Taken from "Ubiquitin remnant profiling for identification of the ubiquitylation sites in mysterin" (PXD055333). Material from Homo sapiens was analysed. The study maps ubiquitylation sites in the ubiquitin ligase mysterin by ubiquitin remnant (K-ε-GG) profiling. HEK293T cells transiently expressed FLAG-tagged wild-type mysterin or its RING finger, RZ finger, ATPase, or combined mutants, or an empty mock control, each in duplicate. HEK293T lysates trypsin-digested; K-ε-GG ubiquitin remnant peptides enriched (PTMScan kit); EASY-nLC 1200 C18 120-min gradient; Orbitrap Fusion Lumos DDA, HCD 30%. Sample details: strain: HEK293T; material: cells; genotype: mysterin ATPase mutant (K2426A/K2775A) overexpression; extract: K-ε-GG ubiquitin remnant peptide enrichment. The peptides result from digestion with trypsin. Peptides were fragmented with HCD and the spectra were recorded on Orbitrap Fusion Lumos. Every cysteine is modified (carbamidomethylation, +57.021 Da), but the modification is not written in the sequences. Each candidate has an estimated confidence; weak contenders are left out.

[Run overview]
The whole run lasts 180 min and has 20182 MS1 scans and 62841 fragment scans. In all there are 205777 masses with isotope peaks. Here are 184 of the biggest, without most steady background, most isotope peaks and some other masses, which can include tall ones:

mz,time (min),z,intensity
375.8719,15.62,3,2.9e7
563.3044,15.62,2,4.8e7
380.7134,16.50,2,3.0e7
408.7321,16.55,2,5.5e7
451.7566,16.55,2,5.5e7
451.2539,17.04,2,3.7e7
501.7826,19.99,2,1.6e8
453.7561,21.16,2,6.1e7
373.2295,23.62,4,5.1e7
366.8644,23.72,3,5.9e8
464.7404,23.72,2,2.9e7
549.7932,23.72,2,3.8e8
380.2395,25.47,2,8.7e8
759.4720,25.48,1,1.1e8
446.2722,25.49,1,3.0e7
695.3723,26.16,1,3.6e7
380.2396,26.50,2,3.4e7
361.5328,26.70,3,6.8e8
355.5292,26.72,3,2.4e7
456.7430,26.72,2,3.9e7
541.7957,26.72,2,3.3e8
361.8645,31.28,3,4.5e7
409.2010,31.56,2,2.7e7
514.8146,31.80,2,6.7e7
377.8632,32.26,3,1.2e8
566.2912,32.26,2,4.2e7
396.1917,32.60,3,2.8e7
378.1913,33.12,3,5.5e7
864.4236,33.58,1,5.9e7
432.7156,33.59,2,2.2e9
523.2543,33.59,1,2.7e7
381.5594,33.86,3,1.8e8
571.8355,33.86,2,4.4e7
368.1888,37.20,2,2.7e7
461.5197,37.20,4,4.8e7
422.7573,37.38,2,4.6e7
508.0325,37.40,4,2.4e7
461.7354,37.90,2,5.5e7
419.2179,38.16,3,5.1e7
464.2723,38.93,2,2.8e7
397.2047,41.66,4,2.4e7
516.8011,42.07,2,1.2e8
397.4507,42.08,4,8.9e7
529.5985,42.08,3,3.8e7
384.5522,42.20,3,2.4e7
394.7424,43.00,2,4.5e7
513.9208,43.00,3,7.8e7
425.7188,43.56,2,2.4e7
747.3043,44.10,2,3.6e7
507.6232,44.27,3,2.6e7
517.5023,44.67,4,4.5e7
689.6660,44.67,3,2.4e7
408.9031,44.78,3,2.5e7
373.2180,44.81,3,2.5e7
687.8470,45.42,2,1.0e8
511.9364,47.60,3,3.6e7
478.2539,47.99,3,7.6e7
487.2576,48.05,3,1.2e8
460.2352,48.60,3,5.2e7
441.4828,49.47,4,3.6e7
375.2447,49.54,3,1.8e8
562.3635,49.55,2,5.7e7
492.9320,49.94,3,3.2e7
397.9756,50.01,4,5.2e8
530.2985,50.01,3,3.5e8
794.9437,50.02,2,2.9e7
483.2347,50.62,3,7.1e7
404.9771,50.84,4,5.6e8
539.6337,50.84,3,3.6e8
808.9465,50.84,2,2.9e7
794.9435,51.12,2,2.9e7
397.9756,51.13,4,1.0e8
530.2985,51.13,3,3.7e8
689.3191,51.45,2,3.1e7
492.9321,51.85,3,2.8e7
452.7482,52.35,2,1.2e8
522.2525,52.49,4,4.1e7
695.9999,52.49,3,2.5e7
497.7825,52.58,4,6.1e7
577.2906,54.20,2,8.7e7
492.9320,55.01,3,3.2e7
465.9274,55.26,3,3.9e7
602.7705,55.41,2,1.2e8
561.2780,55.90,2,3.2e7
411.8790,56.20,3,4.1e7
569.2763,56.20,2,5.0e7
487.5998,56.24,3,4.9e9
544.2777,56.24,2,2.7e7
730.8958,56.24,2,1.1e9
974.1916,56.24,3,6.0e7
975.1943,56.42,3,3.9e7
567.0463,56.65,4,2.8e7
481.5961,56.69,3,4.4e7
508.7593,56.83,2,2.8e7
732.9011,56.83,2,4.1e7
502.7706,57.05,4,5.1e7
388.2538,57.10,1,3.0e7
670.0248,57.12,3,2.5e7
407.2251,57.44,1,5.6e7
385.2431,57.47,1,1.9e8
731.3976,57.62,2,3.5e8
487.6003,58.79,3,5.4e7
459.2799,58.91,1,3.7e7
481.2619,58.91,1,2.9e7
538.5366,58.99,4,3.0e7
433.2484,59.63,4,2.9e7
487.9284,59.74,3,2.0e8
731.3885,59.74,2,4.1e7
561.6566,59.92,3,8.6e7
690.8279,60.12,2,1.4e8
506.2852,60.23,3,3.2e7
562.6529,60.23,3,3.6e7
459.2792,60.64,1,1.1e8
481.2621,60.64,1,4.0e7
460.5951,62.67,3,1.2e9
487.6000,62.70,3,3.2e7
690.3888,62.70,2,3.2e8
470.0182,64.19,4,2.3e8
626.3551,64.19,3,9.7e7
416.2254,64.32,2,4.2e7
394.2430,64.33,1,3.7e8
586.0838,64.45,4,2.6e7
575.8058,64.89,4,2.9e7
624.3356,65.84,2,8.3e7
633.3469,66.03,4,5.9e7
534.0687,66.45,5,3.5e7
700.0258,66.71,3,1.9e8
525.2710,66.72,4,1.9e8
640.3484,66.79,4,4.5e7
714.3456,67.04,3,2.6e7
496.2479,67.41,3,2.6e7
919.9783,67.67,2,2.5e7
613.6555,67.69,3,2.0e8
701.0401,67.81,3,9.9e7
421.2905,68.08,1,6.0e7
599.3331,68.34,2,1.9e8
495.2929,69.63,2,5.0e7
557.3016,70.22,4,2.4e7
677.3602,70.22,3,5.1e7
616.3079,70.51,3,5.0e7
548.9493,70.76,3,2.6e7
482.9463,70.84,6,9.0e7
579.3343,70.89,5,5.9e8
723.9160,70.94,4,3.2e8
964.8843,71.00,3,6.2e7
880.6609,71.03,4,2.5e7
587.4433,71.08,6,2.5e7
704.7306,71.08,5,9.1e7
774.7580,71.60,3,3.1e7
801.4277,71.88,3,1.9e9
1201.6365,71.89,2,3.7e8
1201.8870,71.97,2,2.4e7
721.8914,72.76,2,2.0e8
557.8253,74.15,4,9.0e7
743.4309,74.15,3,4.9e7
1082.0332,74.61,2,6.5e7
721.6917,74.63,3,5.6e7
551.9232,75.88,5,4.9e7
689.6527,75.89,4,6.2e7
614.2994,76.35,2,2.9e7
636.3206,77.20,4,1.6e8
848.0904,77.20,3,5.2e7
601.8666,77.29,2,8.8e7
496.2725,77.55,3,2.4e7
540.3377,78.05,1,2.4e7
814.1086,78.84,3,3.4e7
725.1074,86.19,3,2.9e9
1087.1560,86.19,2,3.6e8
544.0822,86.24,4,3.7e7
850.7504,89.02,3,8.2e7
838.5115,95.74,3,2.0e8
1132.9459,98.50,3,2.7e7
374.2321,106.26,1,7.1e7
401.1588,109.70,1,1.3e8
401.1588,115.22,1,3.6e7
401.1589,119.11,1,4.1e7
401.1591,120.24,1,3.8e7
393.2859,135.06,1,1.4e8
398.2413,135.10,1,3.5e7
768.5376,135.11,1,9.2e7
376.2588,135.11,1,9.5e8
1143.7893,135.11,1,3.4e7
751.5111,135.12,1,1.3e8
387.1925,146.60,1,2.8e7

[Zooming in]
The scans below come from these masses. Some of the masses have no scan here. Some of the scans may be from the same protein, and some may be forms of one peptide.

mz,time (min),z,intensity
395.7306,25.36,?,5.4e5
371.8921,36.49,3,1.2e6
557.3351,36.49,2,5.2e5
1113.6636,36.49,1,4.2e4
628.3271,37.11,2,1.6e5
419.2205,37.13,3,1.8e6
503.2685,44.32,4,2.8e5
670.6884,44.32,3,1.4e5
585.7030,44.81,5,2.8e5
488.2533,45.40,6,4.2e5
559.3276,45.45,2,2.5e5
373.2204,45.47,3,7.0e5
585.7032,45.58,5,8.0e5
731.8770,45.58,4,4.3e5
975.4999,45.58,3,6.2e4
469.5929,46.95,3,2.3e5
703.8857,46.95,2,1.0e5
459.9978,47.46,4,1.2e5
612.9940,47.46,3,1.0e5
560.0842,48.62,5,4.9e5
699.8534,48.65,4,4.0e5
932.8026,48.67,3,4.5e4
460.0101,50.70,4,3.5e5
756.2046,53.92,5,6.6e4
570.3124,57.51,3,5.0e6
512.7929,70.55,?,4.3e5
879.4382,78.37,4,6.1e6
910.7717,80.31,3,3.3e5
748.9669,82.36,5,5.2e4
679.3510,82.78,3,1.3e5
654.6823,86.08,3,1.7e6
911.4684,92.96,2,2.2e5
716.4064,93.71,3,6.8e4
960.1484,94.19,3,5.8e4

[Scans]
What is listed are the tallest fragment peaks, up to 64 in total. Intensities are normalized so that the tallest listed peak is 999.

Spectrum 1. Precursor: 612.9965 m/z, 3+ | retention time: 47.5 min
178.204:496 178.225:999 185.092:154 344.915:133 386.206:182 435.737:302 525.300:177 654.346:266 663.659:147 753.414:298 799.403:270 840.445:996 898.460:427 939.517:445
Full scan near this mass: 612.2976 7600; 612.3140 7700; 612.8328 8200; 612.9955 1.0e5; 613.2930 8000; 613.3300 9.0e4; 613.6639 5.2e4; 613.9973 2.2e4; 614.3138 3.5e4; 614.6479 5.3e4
ID: SPGTK[GG]DVVVSVEYSKK
Probability: 90%
Source protein: Solute carrier family 12 member 2 (SLC12A2, P55011)
Ion assignments: 185.092 b2+; 525.300 y4+; 654.346 y5+; 753.414 y6+; 799.403 b7+; 840.445 y7+; 898.460 b8+; 939.517 y8+

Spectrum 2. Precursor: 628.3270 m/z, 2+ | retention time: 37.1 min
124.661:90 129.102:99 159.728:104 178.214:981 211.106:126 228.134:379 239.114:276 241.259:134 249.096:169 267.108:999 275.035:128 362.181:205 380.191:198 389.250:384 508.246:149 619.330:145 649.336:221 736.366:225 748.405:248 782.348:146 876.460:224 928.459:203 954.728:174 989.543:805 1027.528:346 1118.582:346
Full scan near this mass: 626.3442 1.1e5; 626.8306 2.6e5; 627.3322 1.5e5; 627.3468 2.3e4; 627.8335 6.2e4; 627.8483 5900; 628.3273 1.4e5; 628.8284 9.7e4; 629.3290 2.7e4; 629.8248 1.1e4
ID: HELQVEMK[GG]K
Probability: 90%
Also possible: HELQVEMKK[GG] (10%)
Too few site-determining ions to place the modification firmly.
Source protein: Protein diaphanous homolog 1 (DIAPH1, O60610)
Ion assignments, taking the likeliest candidate: 129.102 y1-H2O+; 228.134 int. QV; 239.114 a2+; 249.096 b2-H2O+; 267.108 b2+; 362.181 b3-H2O+; 380.191 b3+; 389.250 y2+; 508.246 b4+; 619.330 p-H2O++; 649.336 y4+; 736.366 b6+; 748.405 y5+; 876.460 y6+; 989.543 y7+; 1118.582 y8+

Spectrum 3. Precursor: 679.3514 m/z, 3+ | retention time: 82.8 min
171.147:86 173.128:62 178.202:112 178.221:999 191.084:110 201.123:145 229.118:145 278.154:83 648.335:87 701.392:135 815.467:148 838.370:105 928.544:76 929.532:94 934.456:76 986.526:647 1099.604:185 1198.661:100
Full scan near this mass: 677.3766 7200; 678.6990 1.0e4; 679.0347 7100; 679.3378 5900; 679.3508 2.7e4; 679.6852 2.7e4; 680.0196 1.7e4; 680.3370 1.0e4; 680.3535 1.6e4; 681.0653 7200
ID: IDFSDIM[Oxidation]VLGDINTK[GG]PK
Probability: 80%
Also possible: IDFSDIM[Oxidation]VLGDINTKPK[GG] (5%)
Too few site-determining ions to place the modification firmly.
Source protein: Solute carrier family 12 member 2 (SLC12A2, P55011)
Ion assignments, taking the likeliest candidate: 201.123 a2+; 229.118 b2+; 701.392 y5+; 838.370 b7+; 986.526 y8+; 1099.604 y9+; 1198.661 y10+

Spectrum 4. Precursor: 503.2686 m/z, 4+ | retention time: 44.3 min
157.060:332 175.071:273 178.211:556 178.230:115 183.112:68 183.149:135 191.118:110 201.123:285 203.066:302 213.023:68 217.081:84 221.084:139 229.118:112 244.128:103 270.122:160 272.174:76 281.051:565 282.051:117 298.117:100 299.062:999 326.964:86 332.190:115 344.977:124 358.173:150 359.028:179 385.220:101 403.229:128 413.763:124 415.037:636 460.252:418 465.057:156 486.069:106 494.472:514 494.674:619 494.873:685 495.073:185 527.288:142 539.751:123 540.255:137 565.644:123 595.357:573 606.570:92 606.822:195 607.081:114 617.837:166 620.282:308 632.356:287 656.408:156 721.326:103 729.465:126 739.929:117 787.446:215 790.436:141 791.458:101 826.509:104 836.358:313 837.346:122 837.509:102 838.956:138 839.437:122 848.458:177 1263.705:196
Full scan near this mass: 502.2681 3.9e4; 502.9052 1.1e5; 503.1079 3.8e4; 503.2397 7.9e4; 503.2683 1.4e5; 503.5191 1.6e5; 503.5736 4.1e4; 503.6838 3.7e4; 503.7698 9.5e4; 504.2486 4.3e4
ID: SDLDTSKPLSEK[GG]PITHK
Probability: 99%
Source protein: Solute carrier family 12 member 2 (SLC12A2, P55011)
Ion assignments: 175.071 a2+; 203.066 b2+; 385.220 y3+; 527.288 y8++; 565.644 y14+++; 595.357 y5+; 632.356 y10++; 739.929 y12++; 790.436 y13++; 838.956 y14-H2O++; 839.437 y14-NH3++; 1263.705 y10+

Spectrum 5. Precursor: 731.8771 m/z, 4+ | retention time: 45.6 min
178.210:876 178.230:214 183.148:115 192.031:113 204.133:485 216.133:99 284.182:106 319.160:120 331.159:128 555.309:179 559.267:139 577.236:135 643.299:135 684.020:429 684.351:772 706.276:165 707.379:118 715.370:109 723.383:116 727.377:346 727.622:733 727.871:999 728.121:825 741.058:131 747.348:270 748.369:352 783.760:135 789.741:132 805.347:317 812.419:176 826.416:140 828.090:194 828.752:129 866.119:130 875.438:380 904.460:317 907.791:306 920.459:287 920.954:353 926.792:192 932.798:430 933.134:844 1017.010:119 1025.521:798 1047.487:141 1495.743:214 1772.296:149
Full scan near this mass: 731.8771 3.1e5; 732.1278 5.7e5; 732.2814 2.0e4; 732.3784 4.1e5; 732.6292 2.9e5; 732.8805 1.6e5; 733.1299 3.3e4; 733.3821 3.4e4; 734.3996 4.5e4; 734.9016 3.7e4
ID: KSDLDTSKPLSEKPITHK[GG]VEEEDGK
Probability: 99%
Source protein: Solute carrier family 12 member 2 (SLC12A2, P55011)
Ion assignments: 204.133 y2+; 216.133 b2+; 319.160 y3+; 331.159 b3+; 555.309 int. PLSEK; 559.267 b5+; 577.236 y5+; 643.299 y10++; 684.020 y17+++; 684.351 y17+++ iso1; 706.276 y6+; 707.379 b18+++; 715.370 b13++; 727.377 p-H2O++++; 727.622 p-NH3++++; 727.871 p-NH3++++ iso1; 728.121 p-NH3++++ iso2; 747.348 b7+; 748.369 y12++; 805.347 y7+; 812.419 y13++; 826.416 b21+++; 875.438 b8+; 907.791 b23+++; 920.459 y15++; 920.954 y15++ iso1; 926.792 b24+++; 932.798 y24+++; 933.134 y24+++ iso1; 1017.010 y17-NH3++; 1025.521 y17++; 1047.487 y8+; 1495.743 y12+

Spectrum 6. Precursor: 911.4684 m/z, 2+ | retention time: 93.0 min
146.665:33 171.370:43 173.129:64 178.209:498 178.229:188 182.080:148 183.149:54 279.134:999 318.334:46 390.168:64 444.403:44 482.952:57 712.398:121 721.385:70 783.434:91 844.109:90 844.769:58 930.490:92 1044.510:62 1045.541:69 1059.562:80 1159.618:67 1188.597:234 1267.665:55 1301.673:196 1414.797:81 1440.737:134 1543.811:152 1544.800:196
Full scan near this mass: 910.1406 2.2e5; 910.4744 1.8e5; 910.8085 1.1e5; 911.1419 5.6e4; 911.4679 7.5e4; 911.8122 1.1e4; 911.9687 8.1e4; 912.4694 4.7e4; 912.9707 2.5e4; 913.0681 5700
ID: K[GG]ENIIAFEEIIEPY
Probability: 99%
Source protein: Solute carrier family 12 member 2 (SLC12A2, P55011)
Ion assignments: 182.080 y1+; 279.134 y2+; 390.168 y3-H2O+; 712.398 b5+; 783.434 b6+; 930.490 b7+; 1059.562 b8+; 1188.597 b9+; 1301.673 b10+; 1543.811 b12+

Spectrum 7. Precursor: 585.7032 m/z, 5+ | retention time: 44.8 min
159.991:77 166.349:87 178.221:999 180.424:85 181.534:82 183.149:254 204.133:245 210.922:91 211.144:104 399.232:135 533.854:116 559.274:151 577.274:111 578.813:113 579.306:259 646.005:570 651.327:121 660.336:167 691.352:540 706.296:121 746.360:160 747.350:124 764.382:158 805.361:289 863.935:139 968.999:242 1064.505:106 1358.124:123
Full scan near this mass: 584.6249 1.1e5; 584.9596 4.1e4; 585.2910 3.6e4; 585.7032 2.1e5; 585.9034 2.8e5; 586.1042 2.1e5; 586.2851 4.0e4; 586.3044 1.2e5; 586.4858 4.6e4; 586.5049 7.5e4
The same neutral mass as scan 5, at another charge. A modification may sit on another residue here, which would move the fragments between the two sites. Shared peaks include scan 5's b5+, b7+, y2+ and y7+.
ID: KSDLDTSKPLSEK[GG]PITHKVEEEDGK
Probability: 65%
Also possible: KSDLDTSK[GG]PLSEKPITHKVEEEDGK (25%)
Too few site-determining ions to place the modification firmly.
Source protein: Solute carrier family 12 member 2 (SLC12A2, P55011)
Ion assignments, taking the likeliest candidate: 204.133 y2+; 559.274 b5+; 577.274 y10-H2O++; 651.327 b12++; 691.352 y12++; 706.296 y6+; 747.350 b7+; 805.361 y7+

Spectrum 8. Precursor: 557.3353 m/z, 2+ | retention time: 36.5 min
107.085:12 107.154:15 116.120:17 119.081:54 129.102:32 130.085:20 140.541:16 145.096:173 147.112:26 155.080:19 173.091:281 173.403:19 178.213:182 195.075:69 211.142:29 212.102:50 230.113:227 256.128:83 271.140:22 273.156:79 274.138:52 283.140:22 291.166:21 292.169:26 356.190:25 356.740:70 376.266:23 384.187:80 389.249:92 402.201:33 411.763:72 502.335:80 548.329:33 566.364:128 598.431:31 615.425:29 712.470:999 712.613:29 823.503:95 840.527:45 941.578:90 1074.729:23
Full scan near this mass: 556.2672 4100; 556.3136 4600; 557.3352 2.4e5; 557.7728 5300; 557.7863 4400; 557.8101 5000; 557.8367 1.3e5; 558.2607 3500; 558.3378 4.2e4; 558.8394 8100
ID: TATQPLLK[GG]K
Probability: 99%
Source protein: Solute carrier family 12 member 2 (SLC12A2, P55011)
Ion assignments: 129.102 y1-H2O+; 130.085 y1-NH3+; 145.096 a2+; 147.112 y1+; 155.080 b2-H2O+; 173.091 b2+; 211.142 int. PL; 212.102 int. TQ-H2O; 230.113 int. TQ; 256.128 b3-H2O+; 274.138 b3+; 356.740 y5++; 384.187 b4-H2O+; 389.249 y2+; 402.201 b4+; 502.335 y3+; 548.329 p-H2O++; 566.364 int. PLLK[GG]; 615.425 y4+; 712.470 y5+; 823.503 y6-NH3+; 840.527 y6+; 941.578 y7+

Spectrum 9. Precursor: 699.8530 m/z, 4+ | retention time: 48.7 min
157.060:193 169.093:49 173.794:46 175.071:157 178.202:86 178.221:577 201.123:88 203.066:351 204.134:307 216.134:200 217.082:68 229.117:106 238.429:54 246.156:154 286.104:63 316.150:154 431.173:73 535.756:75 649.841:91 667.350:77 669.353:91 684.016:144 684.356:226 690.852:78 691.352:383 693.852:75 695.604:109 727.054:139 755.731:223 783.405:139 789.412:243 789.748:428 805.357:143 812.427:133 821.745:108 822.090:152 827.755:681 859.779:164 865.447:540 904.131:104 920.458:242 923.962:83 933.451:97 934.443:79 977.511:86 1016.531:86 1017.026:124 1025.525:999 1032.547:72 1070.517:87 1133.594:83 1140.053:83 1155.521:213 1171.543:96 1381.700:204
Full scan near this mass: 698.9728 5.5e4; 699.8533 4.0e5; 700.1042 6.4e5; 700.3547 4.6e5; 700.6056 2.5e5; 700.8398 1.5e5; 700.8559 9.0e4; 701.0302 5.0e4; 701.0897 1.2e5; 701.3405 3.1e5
Compared with scan 5, this peptide measures about 128.10 Da lighter. Shared peaks include scan 5's y2+, y7+, y13++, y15++, y17++ and y17+++. Shifted by that mass: scan 5's b3+ to 203.066 (b2+ here), b5+ to 431.173 (b4+ here).
ID: SDLDTSKPLSEK[GG]PITHKVEEEDGK
Probability: 99%
Source protein: Solute carrier family 12 member 2 (SLC12A2, P55011)
Ion assignments: 175.071 a2+; 201.123 int. LS; 203.066 b2+; 204.134 y2+; 216.134 int. SK; 217.082 int. DT; 229.117 int. DL; 316.150 b3+; 431.173 b4+; 535.756 y9++; 669.353 int. PLSEK[GG]; 684.016 y17+++; 684.356 y17+++ iso1; 691.352 y12++; 695.604 p-NH3++++; 755.731 y19+++; 789.412 y20+++; 789.748 y20+++ iso1; 805.357 y7+; 812.427 y13++; 827.755 y21+++; 865.447 y22+++; 920.458 y15++; 923.962 b16-NH3++; 933.451 y8+; 1016.531 y17-H2O++; 1017.026 y17-H2O++ iso1; 1025.525 y17++; 1070.517 y9+; 1171.543 y10+; 1381.700 y12+

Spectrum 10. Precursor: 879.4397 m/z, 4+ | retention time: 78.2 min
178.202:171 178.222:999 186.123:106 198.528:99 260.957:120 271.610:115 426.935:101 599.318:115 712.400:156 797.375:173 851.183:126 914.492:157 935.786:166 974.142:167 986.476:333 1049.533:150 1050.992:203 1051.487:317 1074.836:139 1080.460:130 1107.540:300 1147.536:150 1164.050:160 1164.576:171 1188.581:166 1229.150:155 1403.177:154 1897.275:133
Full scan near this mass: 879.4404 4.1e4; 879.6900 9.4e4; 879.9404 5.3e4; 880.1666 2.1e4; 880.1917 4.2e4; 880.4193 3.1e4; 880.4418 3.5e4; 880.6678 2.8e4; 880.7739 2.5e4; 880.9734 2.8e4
ID: K[GG]ENIIAFEEIIEPYRLHEDDKEQDIADK
Probability: 60%
Also possible: another sequence or form (40%)
Source protein: Solute carrier family 12 member 2 (SLC12A2, P55011), if the peptide is right
Ion assignments: 599.318 b4+; 712.400 b5+; 986.476 y16++; 1050.992 y17++; 1051.487 y17++ iso1; 1107.540 y18++; 1188.581 b9+

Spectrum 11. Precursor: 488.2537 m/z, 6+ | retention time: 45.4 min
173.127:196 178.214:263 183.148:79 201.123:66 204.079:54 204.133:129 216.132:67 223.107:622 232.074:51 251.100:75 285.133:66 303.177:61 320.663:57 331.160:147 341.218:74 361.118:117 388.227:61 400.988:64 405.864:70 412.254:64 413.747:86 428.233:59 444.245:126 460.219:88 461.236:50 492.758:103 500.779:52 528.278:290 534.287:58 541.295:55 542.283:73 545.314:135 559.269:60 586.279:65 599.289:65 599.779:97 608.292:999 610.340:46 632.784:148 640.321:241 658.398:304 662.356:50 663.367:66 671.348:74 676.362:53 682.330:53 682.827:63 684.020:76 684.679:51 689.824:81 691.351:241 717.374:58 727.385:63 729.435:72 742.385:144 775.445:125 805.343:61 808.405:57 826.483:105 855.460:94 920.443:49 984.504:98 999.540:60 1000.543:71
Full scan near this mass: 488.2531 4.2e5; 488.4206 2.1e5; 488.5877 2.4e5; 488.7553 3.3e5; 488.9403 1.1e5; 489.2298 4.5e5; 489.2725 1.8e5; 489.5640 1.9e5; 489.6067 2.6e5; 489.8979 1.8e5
Same neutral mass as scan 5, in a different charge state and at about the same time. A modification may sit on another residue here, which would move the fragments between the two sites. Recurring here: that scan's b2+, b3+, b5+, y2+, y7+, y15++ and y17+++.
ID: KSDLDTSKPLSEK[GG]PITHKVEEEDGK
Probability: 60%
Also possible: KSDLDTSK[GG]PLSEKPITHKVEEEDGK (25%)
Too few site-determining ions to place the modification firmly.
Source protein: Solute carrier family 12 member 2 (SLC12A2, P55011)
Ion assignments, taking the likeliest candidate: 204.133 y2+; 216.132 b2+; 331.160 b3+; 444.245 b4+; 461.236 y12+++; 534.287 b10-H2O++; 559.269 b5+; 586.279 y10++; 682.827 y12-NH3++; 684.020 y17+++; 691.351 y12++; 805.343 y7+; 920.443 y15++

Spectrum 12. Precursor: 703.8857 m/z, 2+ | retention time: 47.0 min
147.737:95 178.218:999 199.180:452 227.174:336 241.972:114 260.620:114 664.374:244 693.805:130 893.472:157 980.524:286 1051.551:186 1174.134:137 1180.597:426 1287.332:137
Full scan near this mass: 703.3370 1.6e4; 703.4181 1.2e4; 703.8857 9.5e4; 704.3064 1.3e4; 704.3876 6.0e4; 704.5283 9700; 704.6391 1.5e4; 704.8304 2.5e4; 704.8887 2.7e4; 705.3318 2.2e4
ID: LLEASTQFQK[GG]K
Probability: 85%
Also possible: LLEASTQFQKK[GG] (10%)
Too few site-determining ions to place the modification firmly.
Source protein: Solute carrier family 12 member 2 (SLC12A2, P55011)
Ion assignments, taking the likeliest candidate: 199.180 a2+; 227.174 b2+; 664.374 y4+; 893.472 y6+; 980.524 y7+; 1051.551 y8+; 1180.597 y9+

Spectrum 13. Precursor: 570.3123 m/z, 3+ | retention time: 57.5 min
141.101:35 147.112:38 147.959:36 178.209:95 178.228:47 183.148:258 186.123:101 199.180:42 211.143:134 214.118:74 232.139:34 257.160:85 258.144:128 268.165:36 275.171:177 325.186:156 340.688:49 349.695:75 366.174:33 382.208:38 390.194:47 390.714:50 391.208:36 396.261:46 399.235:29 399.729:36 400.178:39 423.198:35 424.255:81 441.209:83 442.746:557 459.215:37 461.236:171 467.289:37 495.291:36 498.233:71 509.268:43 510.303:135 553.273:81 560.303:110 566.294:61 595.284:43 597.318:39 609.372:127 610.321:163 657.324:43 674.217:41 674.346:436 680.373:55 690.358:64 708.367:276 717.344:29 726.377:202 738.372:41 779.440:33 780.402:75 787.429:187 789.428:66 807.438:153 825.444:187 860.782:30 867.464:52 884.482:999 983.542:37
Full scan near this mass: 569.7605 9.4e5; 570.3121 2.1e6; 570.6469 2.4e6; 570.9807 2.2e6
ID: ESK[GG]GPIVPLNVADQK
Probability: 99%
Source protein: Solute carrier family 12 member 2 (SLC12A2, P55011)
Ion assignments: 147.112 y1+; 183.148 int. PI-CO; 186.123 int. NV-CO; 211.143 int. PI; 214.118 int. NV; 257.160 y2-H2O+; 258.144 y2-NH3+; 268.165 int. GPI; 275.171 y2+; 325.186 int. PLN; 390.194 y3+; 424.255 int. VPLN; 441.209 b3-H2O+; 442.746 y8++; 459.215 b3+; 461.236 y4+; 495.291 int. PLNVA; 498.233 b4-H2O+; 510.303 int. K[GG]GPI; 560.303 y5+; 595.284 b5-H2O+; 610.321 int. PLNVAD; 657.324 y6-NH3+; 674.346 y6+; 708.367 b6-H2O+; 726.377 b6+; 787.429 y7+; 807.438 b7-H2O+; 825.444 b7+; 884.482 y8+; 983.542 y9+

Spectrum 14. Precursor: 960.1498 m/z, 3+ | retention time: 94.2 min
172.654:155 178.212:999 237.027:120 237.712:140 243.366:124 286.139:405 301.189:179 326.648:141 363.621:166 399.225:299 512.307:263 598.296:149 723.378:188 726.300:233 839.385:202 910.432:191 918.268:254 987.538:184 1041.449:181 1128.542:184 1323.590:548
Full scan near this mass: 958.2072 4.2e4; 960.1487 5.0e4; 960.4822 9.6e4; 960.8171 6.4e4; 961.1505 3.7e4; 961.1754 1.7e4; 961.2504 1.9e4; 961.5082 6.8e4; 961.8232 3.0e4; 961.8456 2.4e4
ID: DAVLLLFANK[GG]QDLPNAMAISEM[Oxidation]TDK
Probability: 90%
Source protein: ADP-ribosylation factor 4 (ARF4, P18085)
Ion assignments: 286.139 b3+; 399.225 b4+; 512.307 b5+; 726.300 y6+; 839.385 y7+; 910.432 y8+; 1041.449 y9+; 1323.590 y12+

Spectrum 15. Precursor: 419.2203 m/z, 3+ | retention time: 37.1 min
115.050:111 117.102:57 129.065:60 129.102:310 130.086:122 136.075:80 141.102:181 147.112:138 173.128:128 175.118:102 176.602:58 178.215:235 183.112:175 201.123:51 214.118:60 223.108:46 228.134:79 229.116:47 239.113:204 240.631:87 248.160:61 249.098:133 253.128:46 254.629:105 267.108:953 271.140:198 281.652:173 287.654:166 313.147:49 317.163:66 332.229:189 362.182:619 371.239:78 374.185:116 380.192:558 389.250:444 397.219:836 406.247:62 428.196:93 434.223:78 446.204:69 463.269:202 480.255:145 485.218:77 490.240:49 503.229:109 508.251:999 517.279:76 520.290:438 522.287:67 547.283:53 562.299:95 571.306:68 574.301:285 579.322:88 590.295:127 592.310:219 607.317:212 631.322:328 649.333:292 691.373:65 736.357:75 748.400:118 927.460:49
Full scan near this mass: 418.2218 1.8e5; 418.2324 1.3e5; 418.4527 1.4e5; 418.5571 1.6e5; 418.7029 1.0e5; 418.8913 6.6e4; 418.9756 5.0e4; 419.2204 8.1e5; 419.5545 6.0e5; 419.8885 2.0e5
Same neutral mass as scan 2, in a different charge state and at about the same time. Recurring here: scan 2's b2+, b3+, b4+, b6+, y2+, y4+ and y5+.
ID: HELQVEMK[GG]K
Probability: 99%
Source protein: Protein diaphanous homolog 1 (DIAPH1, O60610)
Ion assignments: 129.102 y1-H2O+; 130.086 y1-NH3+; 147.112 y1+; 201.123 int. VE-CO; 228.134 int. QV; 229.116 int. VE; 239.113 a2+; 249.098 b2-H2O+; 254.629 b4++; 267.108 b2+; 362.182 b3-H2O+; 371.239 y2-H2O+; 374.185 int. MK[GG]; 380.192 b3+; 389.250 y2+; 480.255 a4+; 485.218 int. EMK[GG]-H2O; 490.240 b4-H2O+; 503.229 int. EMK[GG]; 508.251 b4+; 520.290 y3+; 579.322 a5+; 590.295 b5-NH3+; 607.317 b5+; 631.322 y4-H2O+; 649.333 y4+; 736.357 b6+; 748.400 y5+

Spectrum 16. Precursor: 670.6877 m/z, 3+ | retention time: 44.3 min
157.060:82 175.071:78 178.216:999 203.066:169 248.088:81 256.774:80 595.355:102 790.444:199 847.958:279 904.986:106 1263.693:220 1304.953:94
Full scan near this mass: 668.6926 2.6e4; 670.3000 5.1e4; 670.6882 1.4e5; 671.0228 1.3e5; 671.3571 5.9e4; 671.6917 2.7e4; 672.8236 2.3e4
The same neutral mass as scan 4, at another charge and at about the same time. The peaks in common include scan 4's b2+, y5+, y10+ and y13++.
ID: SDLDTSKPLSEK[GG]PITHK
Probability: 85%
Also possible: another sequence or form (15%)
Source protein: Solute carrier family 12 member 2 (SLC12A2, P55011)
Ion assignments: 175.071 a2+; 203.066 b2+; 595.355 y5+; 790.444 y13++; 847.958 y14++; 1263.693 y10+

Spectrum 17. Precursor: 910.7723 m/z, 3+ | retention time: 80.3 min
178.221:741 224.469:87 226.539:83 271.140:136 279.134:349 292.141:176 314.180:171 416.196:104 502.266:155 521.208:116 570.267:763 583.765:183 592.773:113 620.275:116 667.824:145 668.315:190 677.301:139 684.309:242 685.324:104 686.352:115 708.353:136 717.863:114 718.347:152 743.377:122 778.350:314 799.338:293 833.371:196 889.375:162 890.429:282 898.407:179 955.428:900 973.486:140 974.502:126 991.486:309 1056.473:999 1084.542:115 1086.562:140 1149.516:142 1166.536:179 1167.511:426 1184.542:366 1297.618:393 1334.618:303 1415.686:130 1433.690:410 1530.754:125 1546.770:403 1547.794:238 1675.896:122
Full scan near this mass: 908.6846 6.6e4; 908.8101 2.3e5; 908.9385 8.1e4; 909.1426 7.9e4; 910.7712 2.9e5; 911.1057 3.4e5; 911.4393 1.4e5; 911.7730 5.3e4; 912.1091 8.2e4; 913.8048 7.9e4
ID: no reliable match

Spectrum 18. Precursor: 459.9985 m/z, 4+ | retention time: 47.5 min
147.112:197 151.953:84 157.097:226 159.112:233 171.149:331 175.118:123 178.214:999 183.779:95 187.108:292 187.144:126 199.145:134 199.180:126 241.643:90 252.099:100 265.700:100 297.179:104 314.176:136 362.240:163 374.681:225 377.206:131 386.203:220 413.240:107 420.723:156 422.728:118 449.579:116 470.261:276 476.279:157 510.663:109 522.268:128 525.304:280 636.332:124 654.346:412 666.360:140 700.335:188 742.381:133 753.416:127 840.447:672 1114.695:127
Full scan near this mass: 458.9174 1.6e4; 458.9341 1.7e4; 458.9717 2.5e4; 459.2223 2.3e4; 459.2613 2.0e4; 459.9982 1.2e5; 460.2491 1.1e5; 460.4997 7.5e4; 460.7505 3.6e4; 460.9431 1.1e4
The same neutral mass as scan 1, in a different charge state and at about the same time. Shared peaks include that scan's y4+, y5+, y6+ and y7+.
ID: SPGTK[GG]DVVVSVEYSKK
Probability: 99%
Source protein: Solute carrier family 12 member 2 (SLC12A2, P55011)
Ion assignments: 147.112 y1+; 157.097 a2+; 362.240 y3+; 377.206 y6++; 413.240 int. DVVV; 420.723 y7++; 470.261 y8++; 525.304 y4+; 636.332 y5-H2O+; 654.346 y5+; 700.335 b6+; 753.416 y6+; 840.447 y7+

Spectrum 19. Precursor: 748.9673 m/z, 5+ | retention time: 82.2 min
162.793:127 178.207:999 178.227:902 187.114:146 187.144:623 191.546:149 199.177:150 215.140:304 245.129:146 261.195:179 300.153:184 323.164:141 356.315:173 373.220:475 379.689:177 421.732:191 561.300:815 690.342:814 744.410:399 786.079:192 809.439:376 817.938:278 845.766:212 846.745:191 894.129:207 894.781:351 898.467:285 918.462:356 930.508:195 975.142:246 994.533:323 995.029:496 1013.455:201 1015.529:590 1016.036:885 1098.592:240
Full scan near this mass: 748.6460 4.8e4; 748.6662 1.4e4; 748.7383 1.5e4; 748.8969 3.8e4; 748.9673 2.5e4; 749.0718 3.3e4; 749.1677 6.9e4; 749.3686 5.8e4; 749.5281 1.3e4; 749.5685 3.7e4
ID: LLRPSLAELHDELEK[GG]EPFEDGFANGEESTPTR
Probability: 60%
Also possible: another sequence or form (40%)
Source protein: Solute carrier family 12 member 2 (SLC12A2, P55011), if the peptide is right
Ion assignments: 187.114 y3++; 199.177 a2+; 373.220 y3+; 561.300 y5+; 690.342 y6+; 744.410 b13++; 994.533 b16++; 995.029 b16++ iso1

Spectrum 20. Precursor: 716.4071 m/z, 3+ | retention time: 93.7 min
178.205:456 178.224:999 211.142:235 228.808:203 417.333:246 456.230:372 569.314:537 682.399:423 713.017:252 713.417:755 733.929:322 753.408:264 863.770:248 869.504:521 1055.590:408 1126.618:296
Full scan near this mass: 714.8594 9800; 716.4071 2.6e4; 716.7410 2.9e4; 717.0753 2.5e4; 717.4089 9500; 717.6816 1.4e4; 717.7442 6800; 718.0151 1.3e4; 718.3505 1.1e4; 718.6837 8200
ID: LPMNLLPK[GG]AWGVPQDLIK
Probability: 90%
Source protein: Deubiquitinating protein VCPIP1 (VCPIP1, Q96JH7)
Ion assignments: 211.142 b2+; 456.230 b4+; 569.314 b5+; 682.399 b6+; 713.417 y6+; 753.408 int. PK[GG]AWGV; 869.504 y8+; 1055.590 y9+; 1126.618 y10+

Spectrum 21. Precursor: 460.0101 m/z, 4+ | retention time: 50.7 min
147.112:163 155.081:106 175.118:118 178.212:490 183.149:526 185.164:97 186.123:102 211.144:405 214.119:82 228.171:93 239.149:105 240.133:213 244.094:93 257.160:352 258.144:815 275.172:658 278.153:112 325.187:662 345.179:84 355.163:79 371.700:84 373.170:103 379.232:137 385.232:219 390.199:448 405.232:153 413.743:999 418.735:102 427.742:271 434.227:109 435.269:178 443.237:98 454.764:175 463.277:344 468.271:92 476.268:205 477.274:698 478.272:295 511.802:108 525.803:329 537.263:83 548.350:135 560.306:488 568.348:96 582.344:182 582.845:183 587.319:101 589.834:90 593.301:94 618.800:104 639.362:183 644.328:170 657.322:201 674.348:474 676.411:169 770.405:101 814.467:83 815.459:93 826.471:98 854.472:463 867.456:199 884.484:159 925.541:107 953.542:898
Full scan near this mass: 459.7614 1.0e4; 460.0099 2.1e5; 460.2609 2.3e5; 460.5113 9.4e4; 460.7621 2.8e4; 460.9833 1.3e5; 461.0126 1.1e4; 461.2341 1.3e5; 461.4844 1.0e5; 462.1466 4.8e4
Against scan 13, this peptide measures about 128.10 Da heavier. The peaks in common include scan 13's y1+, y2+, y3+, y5+, y6+ and y8+. Moved by the same mass: that scan's b3+ to 587.319 (b4+ here), b6+ to 854.472 (b7+ here), b7+ to 953.542 (b8+ here).
ID: K[GG]ESKGPIVPLNVADQK
Probability: 75%
Also possible: KESK[GG]GPIVPLNVADQK (25%)
Too few site-determining ions to place the modification firmly.
Source protein: Solute carrier family 12 member 2 (SLC12A2, P55011)
Ion assignments, taking the likeliest candidate: 147.112 y1+; 155.081 int. GP; 183.149 int. PI-CO; 186.123 int. KG; 211.144 int. PI; 214.119 int. NV; 244.094 int. DQ; 257.160 y2-H2O+; 258.144 y2-NH3+; 275.172 y2+; 325.187 int. PLN; 345.179 int. ESK; 355.163 b2-NH3+; 373.170 y3-NH3+; 390.199 y3+; 418.735 b7-H2O++; 427.742 b7++; 434.227 y8-NH3++; 468.271 b8-H2O++; 477.274 b8++; 525.803 b9++; 560.306 y5+; 582.344 b10++; 582.845 b10++ iso1; 587.319 b4+; 639.362 b11++; 644.328 b5+; 657.322 y6-NH3+; 674.348 y6+; 770.405 y7-NH3+; 854.472 b7+; 867.456 y8-NH3+; 884.484 y8+; 925.541 a8+; 953.542 b8+

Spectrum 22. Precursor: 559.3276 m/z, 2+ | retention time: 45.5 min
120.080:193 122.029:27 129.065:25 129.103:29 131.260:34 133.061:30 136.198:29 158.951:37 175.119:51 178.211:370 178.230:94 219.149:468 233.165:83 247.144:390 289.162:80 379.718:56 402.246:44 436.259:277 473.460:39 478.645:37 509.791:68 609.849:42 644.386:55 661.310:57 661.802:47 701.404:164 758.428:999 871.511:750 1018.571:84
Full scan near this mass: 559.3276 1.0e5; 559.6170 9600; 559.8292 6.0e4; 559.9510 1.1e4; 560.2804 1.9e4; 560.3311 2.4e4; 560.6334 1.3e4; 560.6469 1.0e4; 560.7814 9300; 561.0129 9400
ID: VFIGGK[GG]INR
Probability: 99%
Source protein: Solute carrier family 12 member 2 (SLC12A2, P55011)
Ion assignments: 120.080 imm F; 175.119 y1+; 219.149 a2+; 247.144 b2+; 289.162 y2+; 379.718 y6++; 402.246 y3+; 436.259 y7++; 509.791 y8++; 644.386 y4+; 701.404 y5+; 758.428 y6+; 871.511 y7+; 1018.571 y8+

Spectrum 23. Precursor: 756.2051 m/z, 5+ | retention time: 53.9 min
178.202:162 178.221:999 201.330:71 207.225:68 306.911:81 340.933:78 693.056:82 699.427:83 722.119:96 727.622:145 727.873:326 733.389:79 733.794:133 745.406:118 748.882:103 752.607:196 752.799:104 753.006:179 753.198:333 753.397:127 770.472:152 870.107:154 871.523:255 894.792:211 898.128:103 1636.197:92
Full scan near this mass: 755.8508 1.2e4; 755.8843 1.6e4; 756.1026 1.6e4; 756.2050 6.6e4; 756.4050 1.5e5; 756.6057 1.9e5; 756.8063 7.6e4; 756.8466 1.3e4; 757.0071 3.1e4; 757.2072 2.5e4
ID: KSDLDTSKPLSEKPITHKVEEEDGK[GG]TATQPLLK
Probability: 25%
Also possible: KSDLDTSKPLSEKPITHK[GG]VEEEDGKTATQPLLK (10%); K[GG]SDLDTSKPLSEKPITHKVEEEDGKTATQPLLK (10%); KSDLDTSKPLSEK[GG]PITHKVEEEDGKTATQPLLK (10%); another sequence or form (45%)
Too few site-determining ions to place the modification firmly.
Source protein: Solute carrier family 12 member 2 (SLC12A2, P55011), if the peptide is right
Ion assignments, taking the likeliest candidate: 699.427 y6+; 745.406 b20+++; 752.607 p-H2O^5; 752.799 p-NH3^5; 753.006 p-NH3^5 iso1; 770.472 y7+; 871.523 y8+; 898.128 y23+++

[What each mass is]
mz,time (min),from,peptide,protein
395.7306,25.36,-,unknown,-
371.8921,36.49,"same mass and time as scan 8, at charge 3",TATQPLLK[GG]K,SLC12A2
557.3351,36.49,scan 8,TATQPLLK[GG]K,SLC12A2
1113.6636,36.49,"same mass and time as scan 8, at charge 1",TATQPLLK[GG]K,SLC12A2
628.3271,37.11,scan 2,HELQVEMK[GG]K (site uncertain),DIAPH1
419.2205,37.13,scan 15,HELQVEMK[GG]K,DIAPH1
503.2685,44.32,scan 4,SDLDTSKPLSEK[GG]PITHK,SLC12A2
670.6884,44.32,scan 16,SDLDTSKPLSEK[GG]PITHK,SLC12A2
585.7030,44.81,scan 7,KSDLDTSKPLSEK[GG]PITHKVEEEDGK (site uncertain),SLC12A2
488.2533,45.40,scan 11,KSDLDTSKPLSEK[GG]PITHKVEEEDGK (site uncertain),SLC12A2
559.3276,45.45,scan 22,VFIGGK[GG]INR,SLC12A2
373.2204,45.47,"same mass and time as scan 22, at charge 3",VFIGGK[GG]INR,SLC12A2
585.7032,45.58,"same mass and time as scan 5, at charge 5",KSDLDTSKPLSEKPITHK[GG]VEEEDGK,SLC12A2
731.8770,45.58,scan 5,KSDLDTSKPLSEKPITHK[GG]VEEEDGK,SLC12A2
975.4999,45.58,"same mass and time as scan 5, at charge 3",KSDLDTSKPLSEKPITHK[GG]VEEEDGK,SLC12A2
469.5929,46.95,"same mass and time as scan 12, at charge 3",LLEASTQFQK[GG]K (site uncertain),SLC12A2
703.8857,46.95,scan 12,LLEASTQFQK[GG]K (site uncertain),SLC12A2
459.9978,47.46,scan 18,SPGTK[GG]DVVVSVEYSKK,SLC12A2
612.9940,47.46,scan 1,SPGTK[GG]DVVVSVEYSKK,SLC12A2
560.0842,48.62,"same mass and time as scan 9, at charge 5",SDLDTSKPLSEK[GG]PITHKVEEEDGK,SLC12A2
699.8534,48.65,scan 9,SDLDTSKPLSEK[GG]PITHKVEEEDGK,SLC12A2
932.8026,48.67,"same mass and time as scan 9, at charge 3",SDLDTSKPLSEK[GG]PITHKVEEEDGK,SLC12A2
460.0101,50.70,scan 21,K[GG]ESKGPIVPLNVADQK (site uncertain),SLC12A2
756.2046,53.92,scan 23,KSDLDTSKPLSEKPITHKVEEEDGK[GG]TATQPLLK (only a guess),"SLC12A2, if the peptide is right"
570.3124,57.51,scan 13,ESK[GG]GPIVPLNVADQK,SLC12A2
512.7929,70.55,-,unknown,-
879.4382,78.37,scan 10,K[GG]ENIIAFEEIIEPYRLHEDDKEQDIADK (uncertain),"SLC12A2, if the peptide is right"
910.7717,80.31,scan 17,unknown,-
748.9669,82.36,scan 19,LLRPSLAELHDELEK[GG]EPFEDGFANGEESTPTR (uncertain),"SLC12A2, if the peptide is right"
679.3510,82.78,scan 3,IDFSDIM[Oxidation]VLGDINTK[GG]PK (site uncertain),SLC12A2
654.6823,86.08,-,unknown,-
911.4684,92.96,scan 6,K[GG]ENIIAFEEIIEPY,SLC12A2
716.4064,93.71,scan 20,LPMNLLPK[GG]AWGVPQDLIK,VCPIP1
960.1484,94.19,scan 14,DAVLLLFANK[GG]QDLPNAMAISEM[Oxidation]TDK,ARF4

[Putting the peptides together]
- Scans 1, 3, 4, 5, 6, 7, 8, 9, 11, 12, 13, 16, 18, 21 and 22: 11 peptides of Solute carrier family 12 member 2 (SLC12A2, P55011). These scans cover residues 944-1018, 1056-1064 and 1081-1111 of its 1212 residues. Scans 10, 19 and 23 may belong here too.